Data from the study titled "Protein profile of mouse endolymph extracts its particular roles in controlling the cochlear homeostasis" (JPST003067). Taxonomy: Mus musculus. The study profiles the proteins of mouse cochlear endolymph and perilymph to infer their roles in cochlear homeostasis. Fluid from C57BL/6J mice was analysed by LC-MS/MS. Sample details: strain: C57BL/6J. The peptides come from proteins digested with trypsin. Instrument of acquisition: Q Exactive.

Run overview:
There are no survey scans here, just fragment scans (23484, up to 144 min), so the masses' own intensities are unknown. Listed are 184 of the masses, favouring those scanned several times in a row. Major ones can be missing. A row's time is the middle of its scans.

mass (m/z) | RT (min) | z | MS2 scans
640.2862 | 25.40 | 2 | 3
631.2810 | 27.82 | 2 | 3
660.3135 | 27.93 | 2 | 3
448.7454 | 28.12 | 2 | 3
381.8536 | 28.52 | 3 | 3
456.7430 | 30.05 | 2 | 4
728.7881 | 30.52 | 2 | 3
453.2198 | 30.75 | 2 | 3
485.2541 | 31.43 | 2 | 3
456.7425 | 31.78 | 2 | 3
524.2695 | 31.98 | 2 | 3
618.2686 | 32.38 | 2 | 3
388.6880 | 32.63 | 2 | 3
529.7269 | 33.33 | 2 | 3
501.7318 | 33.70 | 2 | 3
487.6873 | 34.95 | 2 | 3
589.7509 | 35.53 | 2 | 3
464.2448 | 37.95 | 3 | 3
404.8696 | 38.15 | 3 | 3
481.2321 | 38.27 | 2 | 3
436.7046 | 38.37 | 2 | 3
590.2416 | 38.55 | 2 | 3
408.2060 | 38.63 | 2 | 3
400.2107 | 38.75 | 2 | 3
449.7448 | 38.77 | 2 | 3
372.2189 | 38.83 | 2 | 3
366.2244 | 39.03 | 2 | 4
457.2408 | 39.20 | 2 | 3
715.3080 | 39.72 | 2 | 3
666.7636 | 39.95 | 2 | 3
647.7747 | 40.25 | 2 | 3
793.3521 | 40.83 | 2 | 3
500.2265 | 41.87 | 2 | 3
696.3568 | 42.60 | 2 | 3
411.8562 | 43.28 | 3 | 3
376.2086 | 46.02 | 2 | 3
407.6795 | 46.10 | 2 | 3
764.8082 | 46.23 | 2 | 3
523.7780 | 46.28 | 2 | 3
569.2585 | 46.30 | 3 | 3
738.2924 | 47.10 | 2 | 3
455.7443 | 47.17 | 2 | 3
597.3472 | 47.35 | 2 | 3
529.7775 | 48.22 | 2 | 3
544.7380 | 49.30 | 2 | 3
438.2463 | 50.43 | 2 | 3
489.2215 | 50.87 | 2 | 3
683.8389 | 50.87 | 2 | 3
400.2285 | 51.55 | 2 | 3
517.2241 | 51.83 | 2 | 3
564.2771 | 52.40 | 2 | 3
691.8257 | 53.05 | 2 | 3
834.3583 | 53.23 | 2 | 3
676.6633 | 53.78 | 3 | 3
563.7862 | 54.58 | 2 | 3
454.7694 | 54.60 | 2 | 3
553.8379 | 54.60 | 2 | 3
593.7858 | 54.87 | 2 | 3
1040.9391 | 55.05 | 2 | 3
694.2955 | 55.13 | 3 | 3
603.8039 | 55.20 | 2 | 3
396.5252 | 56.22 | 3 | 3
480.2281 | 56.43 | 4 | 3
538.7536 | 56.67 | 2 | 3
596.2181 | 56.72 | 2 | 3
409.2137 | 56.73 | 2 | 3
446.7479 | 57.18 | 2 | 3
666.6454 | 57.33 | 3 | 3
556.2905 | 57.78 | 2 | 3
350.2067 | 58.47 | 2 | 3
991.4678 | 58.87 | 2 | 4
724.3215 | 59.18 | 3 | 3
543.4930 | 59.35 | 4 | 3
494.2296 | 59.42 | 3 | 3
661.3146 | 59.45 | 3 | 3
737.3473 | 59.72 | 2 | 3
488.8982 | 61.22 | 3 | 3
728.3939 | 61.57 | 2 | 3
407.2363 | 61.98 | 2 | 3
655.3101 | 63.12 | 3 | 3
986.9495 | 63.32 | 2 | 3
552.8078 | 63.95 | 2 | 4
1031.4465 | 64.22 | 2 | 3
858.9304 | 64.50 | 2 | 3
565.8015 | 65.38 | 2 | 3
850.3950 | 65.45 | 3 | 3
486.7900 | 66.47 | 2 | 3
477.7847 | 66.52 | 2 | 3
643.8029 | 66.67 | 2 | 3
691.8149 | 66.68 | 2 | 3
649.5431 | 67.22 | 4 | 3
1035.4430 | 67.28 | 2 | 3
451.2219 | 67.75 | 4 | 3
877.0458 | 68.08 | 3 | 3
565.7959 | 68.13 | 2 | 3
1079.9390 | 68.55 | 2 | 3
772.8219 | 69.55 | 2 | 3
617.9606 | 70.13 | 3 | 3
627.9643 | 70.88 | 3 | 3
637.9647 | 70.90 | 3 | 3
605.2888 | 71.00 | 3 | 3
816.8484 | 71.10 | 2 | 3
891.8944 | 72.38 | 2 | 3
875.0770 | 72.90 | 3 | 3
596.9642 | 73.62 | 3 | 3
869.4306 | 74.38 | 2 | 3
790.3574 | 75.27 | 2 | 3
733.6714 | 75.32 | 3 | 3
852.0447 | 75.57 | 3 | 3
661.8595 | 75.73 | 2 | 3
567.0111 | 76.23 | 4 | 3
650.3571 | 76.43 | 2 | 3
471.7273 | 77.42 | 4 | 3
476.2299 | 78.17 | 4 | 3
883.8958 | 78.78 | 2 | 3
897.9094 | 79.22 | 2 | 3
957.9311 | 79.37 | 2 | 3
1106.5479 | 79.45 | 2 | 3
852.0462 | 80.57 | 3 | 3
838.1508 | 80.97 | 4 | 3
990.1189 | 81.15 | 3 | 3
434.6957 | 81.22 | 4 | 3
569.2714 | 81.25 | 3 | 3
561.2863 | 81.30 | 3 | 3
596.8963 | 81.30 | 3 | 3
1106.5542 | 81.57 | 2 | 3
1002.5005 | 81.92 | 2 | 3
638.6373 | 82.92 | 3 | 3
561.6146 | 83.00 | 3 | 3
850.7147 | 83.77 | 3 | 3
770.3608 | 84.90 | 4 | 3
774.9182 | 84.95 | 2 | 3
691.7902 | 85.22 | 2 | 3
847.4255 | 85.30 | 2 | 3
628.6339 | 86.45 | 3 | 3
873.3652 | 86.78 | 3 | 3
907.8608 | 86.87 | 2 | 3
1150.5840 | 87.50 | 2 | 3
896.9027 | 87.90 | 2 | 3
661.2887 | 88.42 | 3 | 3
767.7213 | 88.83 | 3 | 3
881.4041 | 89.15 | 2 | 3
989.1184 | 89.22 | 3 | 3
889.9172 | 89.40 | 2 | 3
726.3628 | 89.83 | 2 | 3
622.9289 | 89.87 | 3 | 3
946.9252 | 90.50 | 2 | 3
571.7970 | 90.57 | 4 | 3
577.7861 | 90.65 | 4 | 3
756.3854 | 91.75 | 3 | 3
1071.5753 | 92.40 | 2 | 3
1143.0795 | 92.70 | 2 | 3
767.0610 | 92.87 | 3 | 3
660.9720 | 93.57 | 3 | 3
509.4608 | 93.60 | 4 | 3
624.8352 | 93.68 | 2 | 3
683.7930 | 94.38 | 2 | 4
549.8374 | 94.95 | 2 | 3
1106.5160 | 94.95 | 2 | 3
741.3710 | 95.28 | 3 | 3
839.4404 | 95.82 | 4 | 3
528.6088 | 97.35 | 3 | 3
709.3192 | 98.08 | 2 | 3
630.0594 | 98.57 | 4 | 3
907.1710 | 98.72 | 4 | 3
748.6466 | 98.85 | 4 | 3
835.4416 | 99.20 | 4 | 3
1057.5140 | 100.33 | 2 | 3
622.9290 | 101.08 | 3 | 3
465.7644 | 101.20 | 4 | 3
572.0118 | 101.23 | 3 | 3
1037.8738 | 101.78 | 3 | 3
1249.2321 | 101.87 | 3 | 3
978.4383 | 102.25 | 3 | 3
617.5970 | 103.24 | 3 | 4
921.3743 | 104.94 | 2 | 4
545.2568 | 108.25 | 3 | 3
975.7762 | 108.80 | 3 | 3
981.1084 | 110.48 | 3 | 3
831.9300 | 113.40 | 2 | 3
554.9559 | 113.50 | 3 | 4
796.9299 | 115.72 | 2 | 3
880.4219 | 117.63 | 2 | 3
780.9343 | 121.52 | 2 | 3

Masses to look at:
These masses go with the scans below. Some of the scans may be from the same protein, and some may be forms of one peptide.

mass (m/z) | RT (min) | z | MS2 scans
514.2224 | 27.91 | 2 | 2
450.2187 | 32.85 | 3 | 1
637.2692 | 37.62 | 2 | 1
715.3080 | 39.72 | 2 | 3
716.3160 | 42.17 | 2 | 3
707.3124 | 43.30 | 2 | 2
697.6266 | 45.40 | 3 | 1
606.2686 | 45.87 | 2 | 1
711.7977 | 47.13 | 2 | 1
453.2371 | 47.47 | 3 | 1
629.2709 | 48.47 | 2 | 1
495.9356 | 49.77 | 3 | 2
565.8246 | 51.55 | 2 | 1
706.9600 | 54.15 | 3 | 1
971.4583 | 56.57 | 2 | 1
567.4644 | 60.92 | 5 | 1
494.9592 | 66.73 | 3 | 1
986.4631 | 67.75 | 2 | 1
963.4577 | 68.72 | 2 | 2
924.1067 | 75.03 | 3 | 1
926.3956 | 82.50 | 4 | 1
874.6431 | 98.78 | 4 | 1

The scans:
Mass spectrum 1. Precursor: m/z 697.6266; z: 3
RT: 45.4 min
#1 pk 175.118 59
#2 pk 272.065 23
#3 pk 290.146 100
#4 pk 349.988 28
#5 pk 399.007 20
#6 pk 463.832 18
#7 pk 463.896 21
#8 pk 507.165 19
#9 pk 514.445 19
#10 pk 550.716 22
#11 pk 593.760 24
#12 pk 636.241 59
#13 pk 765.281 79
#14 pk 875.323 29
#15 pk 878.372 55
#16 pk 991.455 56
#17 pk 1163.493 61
Putative peptide: VNKEC(cam)C(cam)HGDLLEC(cam)ADDR
Probability: 99%
Lower-ranked matches: nothing close
Source protein: Albumin (Alb, P07724)
Peak assignments:
- y2, 290.146
- y6, 765.281
- y10, 1163.493
- y5, 636.241
- y1, 175.118
- y8, 991.455
- y7, 878.372
- y14++, 875.323
- b9++, 550.716

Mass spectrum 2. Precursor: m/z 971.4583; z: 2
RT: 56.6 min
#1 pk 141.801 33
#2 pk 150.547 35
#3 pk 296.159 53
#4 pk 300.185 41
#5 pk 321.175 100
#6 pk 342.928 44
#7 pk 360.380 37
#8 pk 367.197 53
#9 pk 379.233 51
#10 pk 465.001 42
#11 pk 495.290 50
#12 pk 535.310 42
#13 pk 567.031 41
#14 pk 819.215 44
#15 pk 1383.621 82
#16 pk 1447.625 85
Putative peptide: AE(-h2o)LAKYM(ox)C(cam)ENQATISSK
Probability: 40%
Lower-ranked matches: nothing close
Source protein: Albumin (Alb, P07724), if the peptide is right
Peak assignments:
- y3, 321.175
- y12, 1447.625
- y12-CH4SO, 1383.621
- b4, 367.197
- b3, 296.159
- b5, 495.290
- y5, 535.310

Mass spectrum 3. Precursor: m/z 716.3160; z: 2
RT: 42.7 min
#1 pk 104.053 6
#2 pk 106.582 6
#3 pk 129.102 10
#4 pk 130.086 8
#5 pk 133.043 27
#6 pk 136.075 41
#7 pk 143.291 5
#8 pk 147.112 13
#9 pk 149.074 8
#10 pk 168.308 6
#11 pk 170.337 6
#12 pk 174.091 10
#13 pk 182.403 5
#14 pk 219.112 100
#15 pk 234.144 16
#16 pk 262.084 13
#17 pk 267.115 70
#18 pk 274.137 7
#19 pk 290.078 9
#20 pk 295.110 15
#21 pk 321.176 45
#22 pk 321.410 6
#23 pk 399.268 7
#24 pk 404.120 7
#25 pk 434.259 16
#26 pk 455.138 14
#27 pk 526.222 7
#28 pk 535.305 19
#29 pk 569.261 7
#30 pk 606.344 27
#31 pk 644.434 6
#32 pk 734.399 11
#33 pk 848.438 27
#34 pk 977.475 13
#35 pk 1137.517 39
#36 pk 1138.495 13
Putative peptide: YMC(cam)ENQATISSK
Probability: 99%
Lower-ranked matches: nothing close
Source protein: Albumin (Alb, P07724)
Peak assignments:
- a2, 267.115
- y3, 321.176
- immonium Y, 136.075
- y10, 1137.517
- y8, 848.438
- y6, 606.344
- immonium C(cam), 133.043
- y5, 535.305
- y4, 434.259
- y2, 234.144
- b2, 295.110
- b3, 455.138
- int(C(cam)E-CO), 262.084
- y1, 147.112
- y9, 977.475
- y7, 734.399
- y1-H2O, 129.102
- int(C(cam)E), 290.078
- y1-NH3, 130.086
- y10++, 569.261
- int(C(cam)EN), 404.120
- immonium M, 104.053

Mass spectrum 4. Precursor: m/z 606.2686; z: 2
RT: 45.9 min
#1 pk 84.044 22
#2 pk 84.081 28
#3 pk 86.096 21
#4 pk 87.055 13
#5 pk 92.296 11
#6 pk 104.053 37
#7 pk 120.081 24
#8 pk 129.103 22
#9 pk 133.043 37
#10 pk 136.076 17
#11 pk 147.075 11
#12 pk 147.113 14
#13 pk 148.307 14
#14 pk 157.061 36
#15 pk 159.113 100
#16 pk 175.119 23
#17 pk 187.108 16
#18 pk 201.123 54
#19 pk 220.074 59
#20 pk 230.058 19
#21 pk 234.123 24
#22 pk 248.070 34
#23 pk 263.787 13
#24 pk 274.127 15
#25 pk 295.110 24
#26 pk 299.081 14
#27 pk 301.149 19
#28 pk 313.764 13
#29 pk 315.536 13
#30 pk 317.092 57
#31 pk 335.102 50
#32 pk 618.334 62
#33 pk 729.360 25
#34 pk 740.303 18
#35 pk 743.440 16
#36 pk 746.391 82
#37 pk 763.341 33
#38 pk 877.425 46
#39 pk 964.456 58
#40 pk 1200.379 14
Putative peptide: C(cam)SSMQKFGE(-h2o)R
Probability: 85%
Lower-ranked matches: nothing close
Source protein: Albumin (Alb, P07724)
Peak assignments:
- y6, 746.391
- y5, 618.334
- a2, 220.074
- y8, 964.456
- b3-H2O, 317.092
- b3, 335.102
- y7, 877.425
- immonium M, 104.053
- a1, 133.043
- b2, 248.070
- immonium K-NH3, 84.081
- y6-NH3, 729.360
- immonium F, 120.081
- y1, 175.119
- immonium Q-NH3, 84.044
- b2-H2O, 230.058

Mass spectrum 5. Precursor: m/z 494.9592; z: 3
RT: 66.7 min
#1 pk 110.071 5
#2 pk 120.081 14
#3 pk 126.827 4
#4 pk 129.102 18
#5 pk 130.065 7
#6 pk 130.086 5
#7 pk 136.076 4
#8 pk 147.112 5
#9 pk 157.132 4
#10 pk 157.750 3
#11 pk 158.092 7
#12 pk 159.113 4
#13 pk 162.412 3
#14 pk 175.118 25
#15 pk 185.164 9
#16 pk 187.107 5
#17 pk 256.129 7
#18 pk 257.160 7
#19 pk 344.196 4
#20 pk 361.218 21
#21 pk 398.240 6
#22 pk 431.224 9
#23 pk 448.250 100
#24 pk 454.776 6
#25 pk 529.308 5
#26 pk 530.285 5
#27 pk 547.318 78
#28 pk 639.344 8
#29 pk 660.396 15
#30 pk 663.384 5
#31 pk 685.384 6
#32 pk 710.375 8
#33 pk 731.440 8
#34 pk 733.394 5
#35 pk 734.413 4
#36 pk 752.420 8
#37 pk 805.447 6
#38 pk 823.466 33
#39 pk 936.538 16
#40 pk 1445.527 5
Putative peptide: LD(-h2o)GVKEKALVSSVR
Probability: 30%
Lower-ranked matches: LDGVKE(-h2o)KALVSSVR (20%)
Localization is not certain.
Source protein: Albumin (Alb, P07724), if the peptide is right
Peak assignments under the best match:
- y4, 448.250
- y5, 547.318
- b8, 823.466
- y1, 175.118
- y3, 361.218
- b9, 936.538
- y6, 660.396
- y4-NH3, 431.224
- b7, 752.420
- y7, 731.440
- y2-NH3, 257.160
- y1-NH3, 158.092
- b8-H2O, 805.447
- y13++, 685.384
- y5-H2O, 529.308
- y5-NH3, 530.285
- int(VS), 187.107
- b7-H2O, 734.413
- y3-NH3, 344.196
- int(VS-CO), 159.113

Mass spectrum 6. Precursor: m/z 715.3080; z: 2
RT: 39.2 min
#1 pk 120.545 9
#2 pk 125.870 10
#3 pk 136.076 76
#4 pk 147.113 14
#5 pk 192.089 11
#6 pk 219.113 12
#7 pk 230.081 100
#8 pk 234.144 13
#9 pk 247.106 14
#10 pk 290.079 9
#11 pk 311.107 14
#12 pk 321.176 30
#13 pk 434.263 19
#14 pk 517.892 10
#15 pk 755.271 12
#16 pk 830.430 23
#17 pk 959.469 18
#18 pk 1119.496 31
Relative to scan 3, this peptide measures about 2.02 Da lighter. The peaks in common include scan 3's y1, y2, y3 and y4.
Putative peptide: YM(ox)C(cam)ENQAT(-h2o)ISSK
Probability: 80%
Lower-ranked matches: nothing close
Source protein: Albumin (Alb, P07724), if the peptide is right
Peak assignments:
- immonium Y, 136.076
- y10, 1119.496
- y3, 321.176
- y8, 830.430
- y4, 434.263
- y9, 959.469
- b2, 311.107
- b2-CH4SO, 247.106
- y1, 147.113
- y2, 234.144
- int(C(cam)E), 290.079

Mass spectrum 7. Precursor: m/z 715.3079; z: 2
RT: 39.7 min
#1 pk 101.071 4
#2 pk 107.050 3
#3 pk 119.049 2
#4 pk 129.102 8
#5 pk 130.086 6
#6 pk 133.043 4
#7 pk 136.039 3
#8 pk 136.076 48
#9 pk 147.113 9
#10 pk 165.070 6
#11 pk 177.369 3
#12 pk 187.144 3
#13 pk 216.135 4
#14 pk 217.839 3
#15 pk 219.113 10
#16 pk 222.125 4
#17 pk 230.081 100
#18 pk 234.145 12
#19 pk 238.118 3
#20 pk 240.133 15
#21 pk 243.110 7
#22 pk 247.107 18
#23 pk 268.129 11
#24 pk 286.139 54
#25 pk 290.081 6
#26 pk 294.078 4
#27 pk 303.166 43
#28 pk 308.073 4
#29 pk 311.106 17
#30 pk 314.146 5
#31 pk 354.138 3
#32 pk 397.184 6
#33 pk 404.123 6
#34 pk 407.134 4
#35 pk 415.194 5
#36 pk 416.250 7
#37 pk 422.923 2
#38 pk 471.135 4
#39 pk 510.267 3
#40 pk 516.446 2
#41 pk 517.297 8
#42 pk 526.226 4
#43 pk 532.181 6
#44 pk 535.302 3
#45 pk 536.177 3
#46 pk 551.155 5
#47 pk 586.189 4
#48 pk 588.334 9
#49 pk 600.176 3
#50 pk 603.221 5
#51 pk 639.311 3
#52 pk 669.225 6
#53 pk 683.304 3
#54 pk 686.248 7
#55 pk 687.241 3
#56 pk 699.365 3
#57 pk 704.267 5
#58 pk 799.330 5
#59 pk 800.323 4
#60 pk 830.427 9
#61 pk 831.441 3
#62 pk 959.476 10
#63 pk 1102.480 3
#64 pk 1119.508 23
Putative peptide: YM(ox)C(cam)ENQATIS(-h2o)SK
Probability: 80%
Lower-ranked matches: YM(ox)C(cam)ENQATISS(-h2o)K (5%)
Localization is not certain.
Source protein: Albumin (Alb, P07724)
Peak assignments under the best match:
- y3-NH3, 286.139
- immonium Y, 136.076
- y3, 303.166
- y10, 1119.508
- b2-CH4SO, 247.107
- b2, 311.106
- y2, 234.145
- y9, 959.476
- y6, 588.334
- y8, 830.427
- y1, 147.113
- y1-H2O, 129.102
- y5, 517.297
- y4, 416.250
- int(NQ), 243.110
- y1-NH3, 130.086
- int(C(cam)E), 290.081
- int(C(cam)ENQ), 532.181
- int(C(cam)EN), 404.123
- int(NQAT), 415.194
- int(NQA), 314.146
- int(M(ox)C(cam)EN), 551.155
- int(M(ox)C(cam)), 308.073
- immonium C(cam), 133.043
- y2-H2O, 216.135
- immonium Q, 101.071
- b3-CH4SO, 407.134
- b3, 471.135
- b4, 600.176
- y10-NH3, 1102.480
- y7-NH3, 699.365
- b4-CH4SO, 536.177
- prec-CH4SO++, 683.304

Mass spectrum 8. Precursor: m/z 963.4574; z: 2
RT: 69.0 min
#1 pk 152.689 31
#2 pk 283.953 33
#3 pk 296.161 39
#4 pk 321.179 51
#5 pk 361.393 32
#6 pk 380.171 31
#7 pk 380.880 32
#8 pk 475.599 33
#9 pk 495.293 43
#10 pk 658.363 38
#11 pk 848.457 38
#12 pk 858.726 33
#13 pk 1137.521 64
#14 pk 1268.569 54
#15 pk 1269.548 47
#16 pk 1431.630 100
Putative peptide: AE(-h2o)LAKYMC(cam)ENQATISSK
Probability: 40%
Lower-ranked matches: nothing close
Source protein: Albumin (Alb, P07724), if the peptide is right
Peak assignments:
- y12, 1431.630
- y10, 1137.521
- y11, 1268.569
- y3, 321.179
- b5, 495.293
- b3, 296.161
- b6, 658.363
- y8, 848.457

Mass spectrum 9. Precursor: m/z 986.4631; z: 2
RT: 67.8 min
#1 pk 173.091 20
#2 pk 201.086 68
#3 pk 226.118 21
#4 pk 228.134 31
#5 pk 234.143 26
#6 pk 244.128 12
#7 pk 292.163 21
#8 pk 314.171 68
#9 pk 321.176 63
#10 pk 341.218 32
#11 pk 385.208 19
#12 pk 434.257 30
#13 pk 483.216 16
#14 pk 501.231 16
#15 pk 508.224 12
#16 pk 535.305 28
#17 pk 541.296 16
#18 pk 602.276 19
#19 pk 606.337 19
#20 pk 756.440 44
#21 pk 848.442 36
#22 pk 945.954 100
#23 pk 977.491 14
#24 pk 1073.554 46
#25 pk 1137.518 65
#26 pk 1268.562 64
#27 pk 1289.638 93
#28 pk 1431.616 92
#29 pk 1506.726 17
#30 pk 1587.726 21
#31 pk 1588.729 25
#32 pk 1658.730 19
Relative to scan 3, the neutral mass is about 540.29 Da heavier. Shared peaks include scan 3's y2, y3, y4, y5, y6, y8, y9 and y10.
Putative peptide: AELAK(fo)YMC(cam)ENQATISSK
Probability: 90%
Lower-ranked matches: nothing close
Source protein: Albumin (Alb, P07724)
Peak assignments:
- y12, 1431.616
- b2, 201.086
- b3, 314.171
- y10, 1137.518
- y11, 1268.562
- y3, 321.176
- y8, 848.442
- int(LAK(fo)), 341.218
- int(AK(fo)), 228.134
- y4, 434.257
- y5, 535.305
- y2, 234.143
- y13 isotope, 1588.729
- y13, 1587.726
- a2, 173.091
- y6, 606.337
- y14, 1658.730
- b4, 385.208
- b5, 541.296
- y9, 977.491

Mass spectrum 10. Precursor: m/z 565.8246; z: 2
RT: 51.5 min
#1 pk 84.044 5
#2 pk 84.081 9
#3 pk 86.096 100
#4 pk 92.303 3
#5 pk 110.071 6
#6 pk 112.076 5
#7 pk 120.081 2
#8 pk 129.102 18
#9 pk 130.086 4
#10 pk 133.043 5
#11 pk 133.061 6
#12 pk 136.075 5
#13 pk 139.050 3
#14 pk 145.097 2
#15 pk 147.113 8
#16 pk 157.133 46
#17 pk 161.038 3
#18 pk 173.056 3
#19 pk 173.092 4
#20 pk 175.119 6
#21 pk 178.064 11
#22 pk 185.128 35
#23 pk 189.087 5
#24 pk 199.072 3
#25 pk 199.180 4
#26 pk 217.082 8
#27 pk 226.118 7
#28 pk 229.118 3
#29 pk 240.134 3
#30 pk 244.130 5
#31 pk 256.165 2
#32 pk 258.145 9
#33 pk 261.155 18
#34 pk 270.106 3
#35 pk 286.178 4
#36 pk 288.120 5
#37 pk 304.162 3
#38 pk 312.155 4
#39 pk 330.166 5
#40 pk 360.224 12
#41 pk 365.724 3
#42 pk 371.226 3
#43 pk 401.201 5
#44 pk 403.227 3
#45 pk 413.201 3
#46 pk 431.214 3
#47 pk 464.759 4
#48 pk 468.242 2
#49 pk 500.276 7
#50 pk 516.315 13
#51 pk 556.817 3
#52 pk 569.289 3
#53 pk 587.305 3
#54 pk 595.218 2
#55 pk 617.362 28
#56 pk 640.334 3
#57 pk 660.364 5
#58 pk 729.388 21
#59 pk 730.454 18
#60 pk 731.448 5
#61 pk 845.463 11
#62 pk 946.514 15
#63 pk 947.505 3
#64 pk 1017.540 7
Putative peptide: LATDLTK(fo)VNK
Probability: 90%
Lower-ranked matches: nothing close
Source protein: Albumin (Alb, P07724)
Peak assignments:
- immonium L/I, 86.096
- a2, 157.133
- b2, 185.128
- y5, 617.362
- y6, 730.454
- y1-H2O, 129.102
- y2, 261.155
- y8, 946.514
- y4, 516.315
- y3, 360.224
- y7, 845.463
- int(TK(fo)), 258.145
- immonium K-NH3, 84.081
- int(TD), 217.082
- y1, 147.113
- y9-H2O++, 500.276
- y9, 1017.540
- int(ATD), 288.120
- b4, 401.201
- int(TD-CO), 189.087
- int(TDL), 330.166
- y2-NH3, 244.130
- b3, 286.178
- int(TDL-H2O), 312.155
- y8-H2O++, 464.759
- int(AT), 173.092
- y1-NH3, 130.086
- int(TK(fo)-H2O), 240.134
- int(LTK(fo)), 371.226
- prec-H2O++, 556.817
- int(TDLT), 431.214
- y6++, 365.724
- int(ATD-H2O), 270.106
- int(TD-H2O), 199.072
- int(DL), 229.118
- int(K(fo)V), 256.165
- int(AT-CO), 145.097

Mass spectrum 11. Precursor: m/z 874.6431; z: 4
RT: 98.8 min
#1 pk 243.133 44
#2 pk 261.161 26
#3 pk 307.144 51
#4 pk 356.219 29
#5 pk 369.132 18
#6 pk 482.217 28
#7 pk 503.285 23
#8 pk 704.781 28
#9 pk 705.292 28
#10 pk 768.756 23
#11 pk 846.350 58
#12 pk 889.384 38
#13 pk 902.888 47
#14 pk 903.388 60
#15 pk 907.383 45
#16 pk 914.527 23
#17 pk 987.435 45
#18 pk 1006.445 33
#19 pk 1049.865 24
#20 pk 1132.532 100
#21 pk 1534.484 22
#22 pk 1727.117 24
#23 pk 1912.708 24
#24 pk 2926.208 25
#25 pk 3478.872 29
Putative peptide: AHC(cam)LS(-h2o)EVEHDTM(ox)PADLPAIAADFVEDQEVC(cam)K
Probability: 15%
Lower-ranked matches: AHC(cam)LSEVEHDT(-h2o)M(ox)PADLPAIAADFVEDQEVC(cam)K (5%); AHC(cam)LSE(-h2o)VEHDTM(ox)PADLPAIAADFVEDQEVC(cam)K (5%); AHC(cam)LSEVE(-h2o)HDTM(ox)PADLPAIAADFVEDQEVC(cam)K (5%)
Localization is not certain.
Source protein: Albumin (Alb, P07724), if the peptide is right
Peak assignments under the best match:
- b16++ isotope, 903.388
- b15++, 846.350
- y2, 307.144
- b16++, 902.888
- y7, 907.383
- y7-H2O, 889.384
- y8, 1006.445
- b4, 482.217
- b12++, 704.781
- b3, 369.132

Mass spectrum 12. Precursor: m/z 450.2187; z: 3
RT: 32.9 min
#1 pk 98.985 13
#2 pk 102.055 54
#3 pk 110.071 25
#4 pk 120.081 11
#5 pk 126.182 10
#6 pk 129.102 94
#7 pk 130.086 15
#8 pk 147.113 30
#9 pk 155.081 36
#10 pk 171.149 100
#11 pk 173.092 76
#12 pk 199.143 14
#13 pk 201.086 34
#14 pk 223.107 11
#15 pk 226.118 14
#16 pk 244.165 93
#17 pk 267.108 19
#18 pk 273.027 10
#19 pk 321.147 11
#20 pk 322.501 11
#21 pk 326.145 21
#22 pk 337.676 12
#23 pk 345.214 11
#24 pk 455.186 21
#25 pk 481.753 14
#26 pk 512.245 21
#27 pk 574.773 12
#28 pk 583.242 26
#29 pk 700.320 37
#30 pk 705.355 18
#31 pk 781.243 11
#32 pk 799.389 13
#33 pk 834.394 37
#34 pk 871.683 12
Putative peptide: AEADKESC(cam)LTPK
Probability: 99%
Lower-ranked matches: nothing close
Source protein: Albumin (Alb, P07724)
Peak assignments:
- y1-H2O, 129.102
- y2, 244.165
- a2, 173.092
- immonium E, 102.055
- y7, 834.394
- b2, 201.086
- y1, 147.113
- y6, 705.355
- y1-NH3, 130.086
- y8++, 481.753
- y10++, 574.773
- y3, 345.214

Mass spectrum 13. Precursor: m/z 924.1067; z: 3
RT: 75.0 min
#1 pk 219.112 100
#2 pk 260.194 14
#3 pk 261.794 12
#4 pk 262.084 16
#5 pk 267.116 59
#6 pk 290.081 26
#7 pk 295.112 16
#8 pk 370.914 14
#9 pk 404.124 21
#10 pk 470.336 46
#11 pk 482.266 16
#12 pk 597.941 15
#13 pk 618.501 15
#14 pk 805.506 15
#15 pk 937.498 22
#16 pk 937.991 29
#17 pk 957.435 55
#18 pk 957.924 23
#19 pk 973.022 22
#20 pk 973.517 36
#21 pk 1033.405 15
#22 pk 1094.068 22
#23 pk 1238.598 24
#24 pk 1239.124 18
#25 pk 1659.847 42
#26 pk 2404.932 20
Putative peptide: YMC(cam)ENQATIS(-h2o)SKLQTC(cam)C(cam)DKPLLK
Probability: 15%
Lower-ranked matches: YMC(cam)ENQATISS(-h2o)KLQTC(cam)C(cam)DKPLLK (15%); YMC(cam)ENQATISSKLQT(-h2o)C(cam)C(cam)DKPLLK (5%)
Localization is not certain.
Source protein: Albumin (Alb, P07724), if the peptide is right
Peak assignments under the best match:
- a2, 267.116
- y4, 470.336
- y14, 1659.847
- y17++ isotope, 973.517
- y16++ isotope, 937.991
- y21++, 1238.598
- y17++, 973.022
- y16++, 937.498
- y19++, 1094.068
- int(C(cam)EN), 404.124
- b2, 295.112
- y2, 260.194

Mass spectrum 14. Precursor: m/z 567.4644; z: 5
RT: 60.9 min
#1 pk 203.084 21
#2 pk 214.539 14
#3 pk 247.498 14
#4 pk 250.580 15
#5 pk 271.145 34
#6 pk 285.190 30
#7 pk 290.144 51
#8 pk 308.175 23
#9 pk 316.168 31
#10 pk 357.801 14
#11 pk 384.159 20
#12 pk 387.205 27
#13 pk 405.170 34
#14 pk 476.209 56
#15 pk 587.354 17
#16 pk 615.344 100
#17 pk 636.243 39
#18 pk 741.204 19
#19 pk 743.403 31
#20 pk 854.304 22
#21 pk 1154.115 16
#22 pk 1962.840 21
Putative peptide: LATDLTKVNKEC(cam)C(cam)HGDLLEC(cam)ADDR
Probability: 60%
Lower-ranked matches: nothing close
Source protein: Albumin (Alb, P07724), if the peptide is right
Peak assignments:
- b6, 615.344
- y4, 476.209
- y2, 290.144
- y5, 636.243
- y3, 405.170

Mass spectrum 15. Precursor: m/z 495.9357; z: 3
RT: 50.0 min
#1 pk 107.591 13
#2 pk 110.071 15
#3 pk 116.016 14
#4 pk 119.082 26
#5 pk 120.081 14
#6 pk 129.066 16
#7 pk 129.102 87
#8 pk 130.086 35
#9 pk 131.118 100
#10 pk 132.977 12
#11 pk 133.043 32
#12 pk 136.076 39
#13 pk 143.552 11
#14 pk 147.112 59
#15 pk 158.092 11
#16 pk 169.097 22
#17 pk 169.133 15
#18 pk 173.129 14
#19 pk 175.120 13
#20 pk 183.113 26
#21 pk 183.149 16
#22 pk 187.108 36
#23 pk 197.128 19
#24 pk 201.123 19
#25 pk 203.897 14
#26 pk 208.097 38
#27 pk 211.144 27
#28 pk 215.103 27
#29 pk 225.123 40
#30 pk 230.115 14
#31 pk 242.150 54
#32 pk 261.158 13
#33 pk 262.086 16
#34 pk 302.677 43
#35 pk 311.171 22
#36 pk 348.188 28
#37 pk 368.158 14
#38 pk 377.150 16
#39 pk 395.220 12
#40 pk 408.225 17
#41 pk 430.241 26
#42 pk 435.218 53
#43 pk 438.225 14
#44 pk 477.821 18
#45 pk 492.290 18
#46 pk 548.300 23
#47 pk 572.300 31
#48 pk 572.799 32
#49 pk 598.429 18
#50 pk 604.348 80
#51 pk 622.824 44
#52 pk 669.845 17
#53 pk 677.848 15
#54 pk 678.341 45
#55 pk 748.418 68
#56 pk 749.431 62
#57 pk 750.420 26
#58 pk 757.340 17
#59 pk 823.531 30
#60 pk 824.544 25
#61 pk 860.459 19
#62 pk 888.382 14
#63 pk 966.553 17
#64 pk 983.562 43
Putative peptide: LQTC(cam)C(cam)D(-h2o)KPLLKK
Probability: 90%
Lower-ranked matches: nothing close
Source protein: Albumin (Alb, P07724)
Peak assignments:
- y1-H2O, 129.102
- y1, 147.112
- b2, 242.150
- y11-NH3++, 678.341
- y10++, 622.824
- y8, 983.562
- b2-NH3, 225.123
- y1-NH3, 130.086
- immonium C(cam), 133.043
- y9++ isotope, 572.799
- y9++, 572.300
- y7, 823.531
- y5, 598.429
- y8++, 492.290
- y8-NH3, 966.553
- y11-H2O++, 677.848
- b7, 888.382

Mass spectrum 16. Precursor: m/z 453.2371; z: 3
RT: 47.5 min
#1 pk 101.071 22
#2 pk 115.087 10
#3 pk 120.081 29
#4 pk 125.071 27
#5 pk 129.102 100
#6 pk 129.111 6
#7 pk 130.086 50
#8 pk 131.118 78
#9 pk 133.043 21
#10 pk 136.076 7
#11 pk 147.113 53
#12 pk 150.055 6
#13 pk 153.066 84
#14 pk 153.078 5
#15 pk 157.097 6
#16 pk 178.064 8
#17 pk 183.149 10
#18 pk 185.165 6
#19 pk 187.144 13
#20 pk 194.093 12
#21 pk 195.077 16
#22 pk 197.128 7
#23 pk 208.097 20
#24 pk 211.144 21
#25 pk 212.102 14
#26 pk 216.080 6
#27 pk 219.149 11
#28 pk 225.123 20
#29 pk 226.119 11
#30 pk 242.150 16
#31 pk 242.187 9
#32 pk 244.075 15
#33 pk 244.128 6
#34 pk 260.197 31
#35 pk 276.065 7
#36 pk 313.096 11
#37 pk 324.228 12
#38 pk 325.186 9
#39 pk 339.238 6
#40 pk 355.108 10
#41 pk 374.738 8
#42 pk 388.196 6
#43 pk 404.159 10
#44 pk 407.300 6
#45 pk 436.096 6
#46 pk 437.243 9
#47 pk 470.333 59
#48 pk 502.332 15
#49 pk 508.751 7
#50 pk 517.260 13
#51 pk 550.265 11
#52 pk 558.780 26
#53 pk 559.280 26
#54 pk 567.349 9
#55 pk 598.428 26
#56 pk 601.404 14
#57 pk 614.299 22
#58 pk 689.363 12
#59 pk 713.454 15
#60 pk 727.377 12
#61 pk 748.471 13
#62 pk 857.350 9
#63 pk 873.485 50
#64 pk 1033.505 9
Compared with scan 15, this peptide measures about 128.10 Da lighter. Shared peaks include that scan's b2 and y1. Shifted by that mass, divided by the ion's charge: that scan's y5 to 470.333 (y4 here), y10++ to 558.780 (y9++ here).
Putative peptide: LQT(-h2o)C(cam)C(cam)DKPLLK
Probability: 90%
Lower-ranked matches: nothing close
Source protein: Albumin (Alb, P07724)
Peak assignments:
- y1-H2O, 129.102
- y4, 470.333
- y1, 147.113
- y7, 873.485
- y1-NH3, 130.086
- y2, 260.197
- y9++ isotope, 559.280
- y9++, 558.780
- y5, 598.428
- y10-NH3++, 614.299
- immonium Q, 101.071
- immonium C(cam), 133.043
- b2-NH3, 225.123
- b2, 242.150
- y6, 713.454
- y8++, 517.260
- y3++, 187.144
- int(PLL), 324.228
- y9-NH3++, 550.265
- int(C(cam)DK), 404.159
- b3, 325.186
- y7++, 437.243
- y2-H2O, 242.187
- y8-NH3++, 508.751
- int(C(cam)C(cam)D), 436.096
- int(KPL), 339.238

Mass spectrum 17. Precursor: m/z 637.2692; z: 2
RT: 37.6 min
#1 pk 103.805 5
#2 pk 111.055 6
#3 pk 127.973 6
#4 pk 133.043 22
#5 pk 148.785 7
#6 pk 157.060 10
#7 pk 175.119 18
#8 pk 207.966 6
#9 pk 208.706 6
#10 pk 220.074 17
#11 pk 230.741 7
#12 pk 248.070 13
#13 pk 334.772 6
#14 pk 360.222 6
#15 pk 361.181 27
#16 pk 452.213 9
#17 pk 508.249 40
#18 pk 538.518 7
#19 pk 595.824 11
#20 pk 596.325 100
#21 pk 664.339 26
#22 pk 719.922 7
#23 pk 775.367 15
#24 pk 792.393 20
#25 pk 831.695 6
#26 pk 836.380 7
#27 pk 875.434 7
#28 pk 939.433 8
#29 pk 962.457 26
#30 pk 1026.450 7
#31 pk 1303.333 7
Relative to scan 4, the neutral mass is about 62.00 Da heavier. The peaks in common include that scan's b2 and y1. Shifted by that mass: that scan's y7 to 939.433, y8 to 1026.450.
Putative peptide: C(cam)SSM(ox)QK(fo)FGER
Probability: 90%
Lower-ranked matches: nothing close
Source protein: Albumin (Alb, P07724)
Peak assignments:
- y4, 508.249
- y3, 361.181
- y5, 664.339
- a1, 133.043
- y6, 792.393
- y1, 175.119
- a2, 220.074
- y6-NH3, 775.367
- b2, 248.070
- y7, 939.433
- y8, 1026.450
- y7-CH4SO, 875.434

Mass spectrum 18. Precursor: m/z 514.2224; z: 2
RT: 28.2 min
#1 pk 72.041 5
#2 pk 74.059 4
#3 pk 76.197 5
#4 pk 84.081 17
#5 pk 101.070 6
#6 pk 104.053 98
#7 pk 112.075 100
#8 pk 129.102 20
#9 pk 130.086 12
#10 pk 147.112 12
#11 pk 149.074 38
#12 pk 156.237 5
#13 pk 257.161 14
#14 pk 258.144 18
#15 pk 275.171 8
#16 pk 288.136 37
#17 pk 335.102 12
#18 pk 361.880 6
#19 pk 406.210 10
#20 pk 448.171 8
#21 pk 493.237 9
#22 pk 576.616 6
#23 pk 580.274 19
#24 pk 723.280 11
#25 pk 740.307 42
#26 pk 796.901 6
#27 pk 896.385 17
Putative peptide: MK(fo)C(cam)SSMQK
Probability: 90%
Lower-ranked matches: nothing close
Source protein: Albumin (Alb, P07724)
Peak assignments:
- immonium M, 104.053
- y6, 740.307
- b2, 288.136
- y1-H2O, 129.102
- y5, 580.274
- y2-NH3, 258.144
- immonium K-NH3, 84.081
- y7, 896.385
- y2-H2O, 257.161
- int(C(cam)SS), 335.102
- y1, 147.112
- y1-NH3, 130.086
- y6-NH3, 723.280
- y3, 406.210
- y4, 493.237
- b3, 448.171
- y2, 275.171
- immonium Q, 101.070

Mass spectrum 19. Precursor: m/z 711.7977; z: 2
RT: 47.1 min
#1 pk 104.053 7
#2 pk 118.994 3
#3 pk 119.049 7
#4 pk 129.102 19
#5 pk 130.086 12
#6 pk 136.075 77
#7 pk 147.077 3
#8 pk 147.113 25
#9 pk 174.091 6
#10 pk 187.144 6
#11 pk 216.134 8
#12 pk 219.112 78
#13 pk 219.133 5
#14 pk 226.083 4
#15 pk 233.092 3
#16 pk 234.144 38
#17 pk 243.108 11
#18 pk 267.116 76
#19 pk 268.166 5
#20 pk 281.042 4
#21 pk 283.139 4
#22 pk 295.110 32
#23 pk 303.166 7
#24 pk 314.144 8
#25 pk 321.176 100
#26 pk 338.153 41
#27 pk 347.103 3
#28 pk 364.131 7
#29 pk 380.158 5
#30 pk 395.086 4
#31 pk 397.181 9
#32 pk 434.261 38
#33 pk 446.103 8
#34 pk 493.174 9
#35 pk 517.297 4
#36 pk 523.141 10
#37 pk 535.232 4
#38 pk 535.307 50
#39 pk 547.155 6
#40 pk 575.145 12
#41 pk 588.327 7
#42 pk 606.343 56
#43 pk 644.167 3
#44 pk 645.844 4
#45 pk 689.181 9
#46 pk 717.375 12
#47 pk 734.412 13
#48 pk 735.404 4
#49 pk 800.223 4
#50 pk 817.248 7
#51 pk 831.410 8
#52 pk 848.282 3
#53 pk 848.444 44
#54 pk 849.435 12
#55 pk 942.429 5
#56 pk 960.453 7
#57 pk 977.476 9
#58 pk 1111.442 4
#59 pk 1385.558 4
Relative to scan 3, the neutral mass is about 9.04 Da lighter. Shared peaks include that scan's b2, y1, y2, y3, y4, y5, y6 and y8. Moved by the same mass: that scan's b3 to 446.103.
Putative peptide: YMC(triox)ENQATISSK
Probability: 90%
Lower-ranked matches: nothing close
Source protein: Albumin (Alb, P07724)
Peak assignments:
- y3, 321.176
- immonium Y, 136.075
- a2, 267.116
- y6, 606.343
- y5, 535.307
- y8, 848.444
- y4, 434.261
- y2, 234.144
- b2, 295.110
- y1, 147.113
- y1-H2O, 129.102
- y7-NH3, 717.375
- y1-NH3, 130.086
- b4, 575.145
- int(NQ), 243.108
- int(C(triox)ENQ), 523.141
- b5, 689.181
- b3, 446.103
- y8-NH3, 831.410
- y2-H2O, 216.134
- int(NQA), 314.144
- y3-H2O, 303.166
- y6-H2O, 588.327
- immonium M, 104.053
- b6, 817.248
- y9-NH3, 960.453
- a4, 547.155
- int(C(triox)E), 281.042
- b6-NH3, 800.223
- int(C(triox)EN), 395.086
- y10-NH3, 1111.442
- y5-H2O, 517.297

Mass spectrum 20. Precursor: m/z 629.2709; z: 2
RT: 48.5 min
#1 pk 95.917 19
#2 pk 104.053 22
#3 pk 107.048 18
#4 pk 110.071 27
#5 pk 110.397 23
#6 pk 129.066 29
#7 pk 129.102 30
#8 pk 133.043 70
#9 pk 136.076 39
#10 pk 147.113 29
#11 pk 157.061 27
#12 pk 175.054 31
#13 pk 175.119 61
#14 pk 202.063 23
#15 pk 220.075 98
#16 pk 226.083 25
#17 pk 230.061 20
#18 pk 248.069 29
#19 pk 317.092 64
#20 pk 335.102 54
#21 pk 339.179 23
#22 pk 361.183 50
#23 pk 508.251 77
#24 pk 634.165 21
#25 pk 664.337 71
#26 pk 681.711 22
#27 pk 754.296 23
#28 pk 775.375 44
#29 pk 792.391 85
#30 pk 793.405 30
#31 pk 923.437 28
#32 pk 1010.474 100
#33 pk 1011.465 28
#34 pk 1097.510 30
Against scan 17, this peptide measures about 16.00 Da lighter. The peaks in common include that scan's b2, y1, y3, y4, y5 and y6. Moved by the same mass: that scan's y7 to 923.437, y8 to 1010.474.
Putative peptide: C(cam)SSMQK(fo)FGER
Probability: 90%
Lower-ranked matches: nothing close
Source protein: Albumin (Alb, P07724)
Peak assignments:
- y8, 1010.474
- a2, 220.075
- y6, 792.391
- y4, 508.251
- y5, 664.337
- a1, 133.043
- b3-H2O, 317.092
- y1, 175.119
- b3, 335.102
- y3, 361.183
- y6-NH3, 775.375
- y9, 1097.510
- b2, 248.069
- y7, 923.437
- immonium M, 104.053
- b2-H2O, 230.061

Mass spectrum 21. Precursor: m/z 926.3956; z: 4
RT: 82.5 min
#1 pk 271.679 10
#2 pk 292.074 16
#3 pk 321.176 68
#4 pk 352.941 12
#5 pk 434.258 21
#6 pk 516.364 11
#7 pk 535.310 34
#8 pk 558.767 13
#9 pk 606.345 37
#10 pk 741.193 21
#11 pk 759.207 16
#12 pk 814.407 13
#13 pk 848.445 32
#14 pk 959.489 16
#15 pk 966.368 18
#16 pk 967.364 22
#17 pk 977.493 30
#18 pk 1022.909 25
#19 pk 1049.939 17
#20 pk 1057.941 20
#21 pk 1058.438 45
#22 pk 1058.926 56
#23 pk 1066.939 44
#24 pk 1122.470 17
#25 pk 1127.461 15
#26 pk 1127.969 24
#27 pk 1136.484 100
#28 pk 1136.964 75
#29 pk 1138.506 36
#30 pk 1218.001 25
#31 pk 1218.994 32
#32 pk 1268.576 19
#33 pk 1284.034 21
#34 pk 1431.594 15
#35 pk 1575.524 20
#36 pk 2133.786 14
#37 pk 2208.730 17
Putative peptide: EC(cam)C(cam)HGDLLEC(cam)ADDRAELAK(fo)YMC(cam)ENQATISSK
Probability: 40%
Lower-ranked matches: nothing close
Source protein: Albumin (Alb, P07724), if the peptide is right
Peak assignments:
- b19++, 1136.484
- y3, 321.176
- b18++, 1058.438
- y6, 606.345
- y29+++, 1138.506
- y5, 535.310
- y8, 848.445
- y9, 977.493
- b17++, 1022.909
- b20++, 1218.001
- b19-NH3++, 1127.969
- b8-H2O, 967.364
- y4, 434.258
- b6-H2O, 741.193
- b13, 1575.524
- y11, 1268.576
- b16++, 966.368
- b6, 759.207
- y9-H2O, 959.489
- b19-H2O++, 1127.461

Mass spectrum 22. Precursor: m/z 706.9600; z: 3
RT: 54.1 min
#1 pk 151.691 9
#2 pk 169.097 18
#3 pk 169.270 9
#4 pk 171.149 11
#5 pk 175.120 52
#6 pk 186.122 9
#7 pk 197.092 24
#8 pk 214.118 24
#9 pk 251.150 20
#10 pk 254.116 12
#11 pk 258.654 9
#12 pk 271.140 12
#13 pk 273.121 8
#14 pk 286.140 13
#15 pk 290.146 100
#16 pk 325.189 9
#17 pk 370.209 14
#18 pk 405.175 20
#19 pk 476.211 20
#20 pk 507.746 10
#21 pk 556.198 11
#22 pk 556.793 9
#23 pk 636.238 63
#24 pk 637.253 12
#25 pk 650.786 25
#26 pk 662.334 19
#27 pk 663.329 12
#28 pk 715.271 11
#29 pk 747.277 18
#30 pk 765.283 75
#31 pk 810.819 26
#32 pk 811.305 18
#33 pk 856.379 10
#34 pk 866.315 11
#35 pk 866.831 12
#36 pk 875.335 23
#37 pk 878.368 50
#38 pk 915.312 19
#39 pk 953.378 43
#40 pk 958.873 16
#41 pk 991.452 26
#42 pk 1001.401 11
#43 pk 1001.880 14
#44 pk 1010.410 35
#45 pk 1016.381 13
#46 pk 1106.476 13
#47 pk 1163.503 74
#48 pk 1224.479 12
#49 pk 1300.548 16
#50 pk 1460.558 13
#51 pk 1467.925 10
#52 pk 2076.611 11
Relative to scan 1, this peptide measures about 28.00 Da heavier. Shared peaks include scan 1's y1, y2, y5, y6, y7, y8, y10 and y14++.
Putative peptide: VNK(fo)EC(cam)C(cam)HGDLLEC(cam)ADDR
Probability: 90%
Lower-ranked matches: nothing close
Source protein: Albumin (Alb, P07724)
Peak assignments:
- y2, 290.146
- y6, 765.283
- y10, 1163.503
- y5, 636.238
- y1, 175.120
- y7, 878.368
- y15++, 953.378
- y16++, 1010.410
- y13++, 810.819
- y8, 991.452
- y11++, 650.786
- b2, 214.118
- b2-NH3, 197.092
- y14++, 875.335
- y3, 405.175
- y4, 476.211
- y6-H2O, 747.277
- y11, 1300.548
- b3, 370.209
- y16-NH3++, 1001.880
- y9, 1106.476
- int(K(fo)E), 286.140
- y14-NH3++, 866.831
- int(NK(fo)), 271.140
- b10-NH3, 1224.479
- b9-NH3++, 556.198
- y16-H2O++, 1001.401
- a2, 186.122
- y2-NH3, 273.121

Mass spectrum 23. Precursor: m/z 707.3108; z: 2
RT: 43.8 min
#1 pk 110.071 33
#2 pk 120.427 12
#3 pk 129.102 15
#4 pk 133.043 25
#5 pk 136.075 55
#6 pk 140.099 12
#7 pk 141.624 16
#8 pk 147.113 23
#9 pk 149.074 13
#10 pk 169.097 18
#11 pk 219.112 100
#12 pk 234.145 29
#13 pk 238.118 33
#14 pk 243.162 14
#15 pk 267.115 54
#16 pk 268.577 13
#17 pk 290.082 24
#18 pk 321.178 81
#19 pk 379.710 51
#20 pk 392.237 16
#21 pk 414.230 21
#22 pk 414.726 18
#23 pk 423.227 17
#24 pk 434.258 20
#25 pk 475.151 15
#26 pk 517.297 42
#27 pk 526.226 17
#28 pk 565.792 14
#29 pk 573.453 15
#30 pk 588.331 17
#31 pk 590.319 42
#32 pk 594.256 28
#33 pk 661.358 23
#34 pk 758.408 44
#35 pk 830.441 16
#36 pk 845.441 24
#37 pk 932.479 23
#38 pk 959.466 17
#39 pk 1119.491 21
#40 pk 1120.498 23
Against scan 3, the neutral mass is about 18.01 Da lighter. The peaks in common include scan 3's y1, y2, y3 and y4. Shifted by that mass: that scan's y5 to 517.297, y6 to 588.331, y8 to 830.441, y9 to 959.466, y10 to 1119.491.
Putative peptide: YMC(cam)ENQAT(-h2o)ISSK
Probability: 90%
Lower-ranked matches: nothing close
Source protein: Albumin (Alb, P07724)
Peak assignments:
- y3, 321.178
- immonium Y, 136.075
- a2, 267.115
- y5, 517.297
- y2, 234.145
- immonium C(cam), 133.043
- y10 isotope, 1120.498
- y1, 147.113
- y10, 1119.491
- y4, 434.258
- y9, 959.466
- y6, 588.331
- y8, 830.441
- y1-H2O, 129.102

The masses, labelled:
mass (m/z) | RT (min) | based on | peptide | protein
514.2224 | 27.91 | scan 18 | MK(fo)C(cam)SSMQK | Alb
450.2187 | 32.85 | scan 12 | AEADKESC(cam)LTPK | Alb
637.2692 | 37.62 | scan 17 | C(cam)SSM(ox)QK(fo)FGER | Alb
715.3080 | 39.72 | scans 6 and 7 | YM(ox)C(cam)ENQATIS(-h2o)SK (site uncertain) | Alb
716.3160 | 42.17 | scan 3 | YMC(cam)ENQATISSK | Alb
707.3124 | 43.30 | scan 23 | YMC(cam)ENQAT(-h2o)ISSK | Alb
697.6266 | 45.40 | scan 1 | VNKEC(cam)C(cam)HGDLLEC(cam)ADDR | Alb
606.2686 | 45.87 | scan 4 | C(cam)SSMQKFGE(-h2o)R | Alb
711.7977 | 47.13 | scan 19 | YMC(triox)ENQATISSK | Alb
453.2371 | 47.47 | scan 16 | LQT(-h2o)C(cam)C(cam)DKPLLK | Alb
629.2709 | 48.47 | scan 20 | C(cam)SSMQK(fo)FGER | Alb
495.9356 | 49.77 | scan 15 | LQTC(cam)C(cam)D(-h2o)KPLLKK | Alb
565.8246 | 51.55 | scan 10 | LATDLTK(fo)VNK | Alb
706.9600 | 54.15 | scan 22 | VNK(fo)EC(cam)C(cam)HGDLLEC(cam)ADDR | Alb
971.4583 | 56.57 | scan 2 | AE(-h2o)LAKYM(ox)C(cam)ENQATISSK (only a guess) | Alb, if the peptide is right
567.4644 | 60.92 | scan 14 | LATDLTKVNKEC(cam)C(cam)HGDLLEC(cam)ADDR (uncertain) | Alb, if the peptide is right
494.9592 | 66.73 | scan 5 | LD(-h2o)GVKEKALVSSVR (only a guess) | Alb, if the peptide is right
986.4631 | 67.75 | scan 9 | AELAK(fo)YMC(cam)ENQATISSK | Alb
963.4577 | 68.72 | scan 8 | AE(-h2o)LAKYMC(cam)ENQATISSK (only a guess) | Alb, if the peptide is right
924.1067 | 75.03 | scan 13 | YMC(cam)ENQATIS(-h2o)SKLQTC(cam)C(cam)DKPLLK (only a guess) | Alb, if the peptide is right
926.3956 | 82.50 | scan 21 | EC(cam)C(cam)HGDLLEC(cam)ADDRAELAK(fo)YMC(cam)ENQATISSK (only a guess) | Alb, if the peptide is right
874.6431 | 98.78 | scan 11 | AHC(cam)LS(-h2o)EVEHDTM(ox)PADLPAIAADFVEDQEVC(cam)K (only a guess) | Alb, if the peptide is right

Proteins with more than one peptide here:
- Scans 1, 3, 4, 7, 9, 10, 12, 15, 16, 17, 18, 19, 20, 22 and 23: 9 peptides of Albumin (Alb, P07724). These scans cover residues 194-205, 222-233 and 258-310 of its 608 residues. Scans 2, 5, 6, 8, 11, 13, 14 and 21 may belong here too.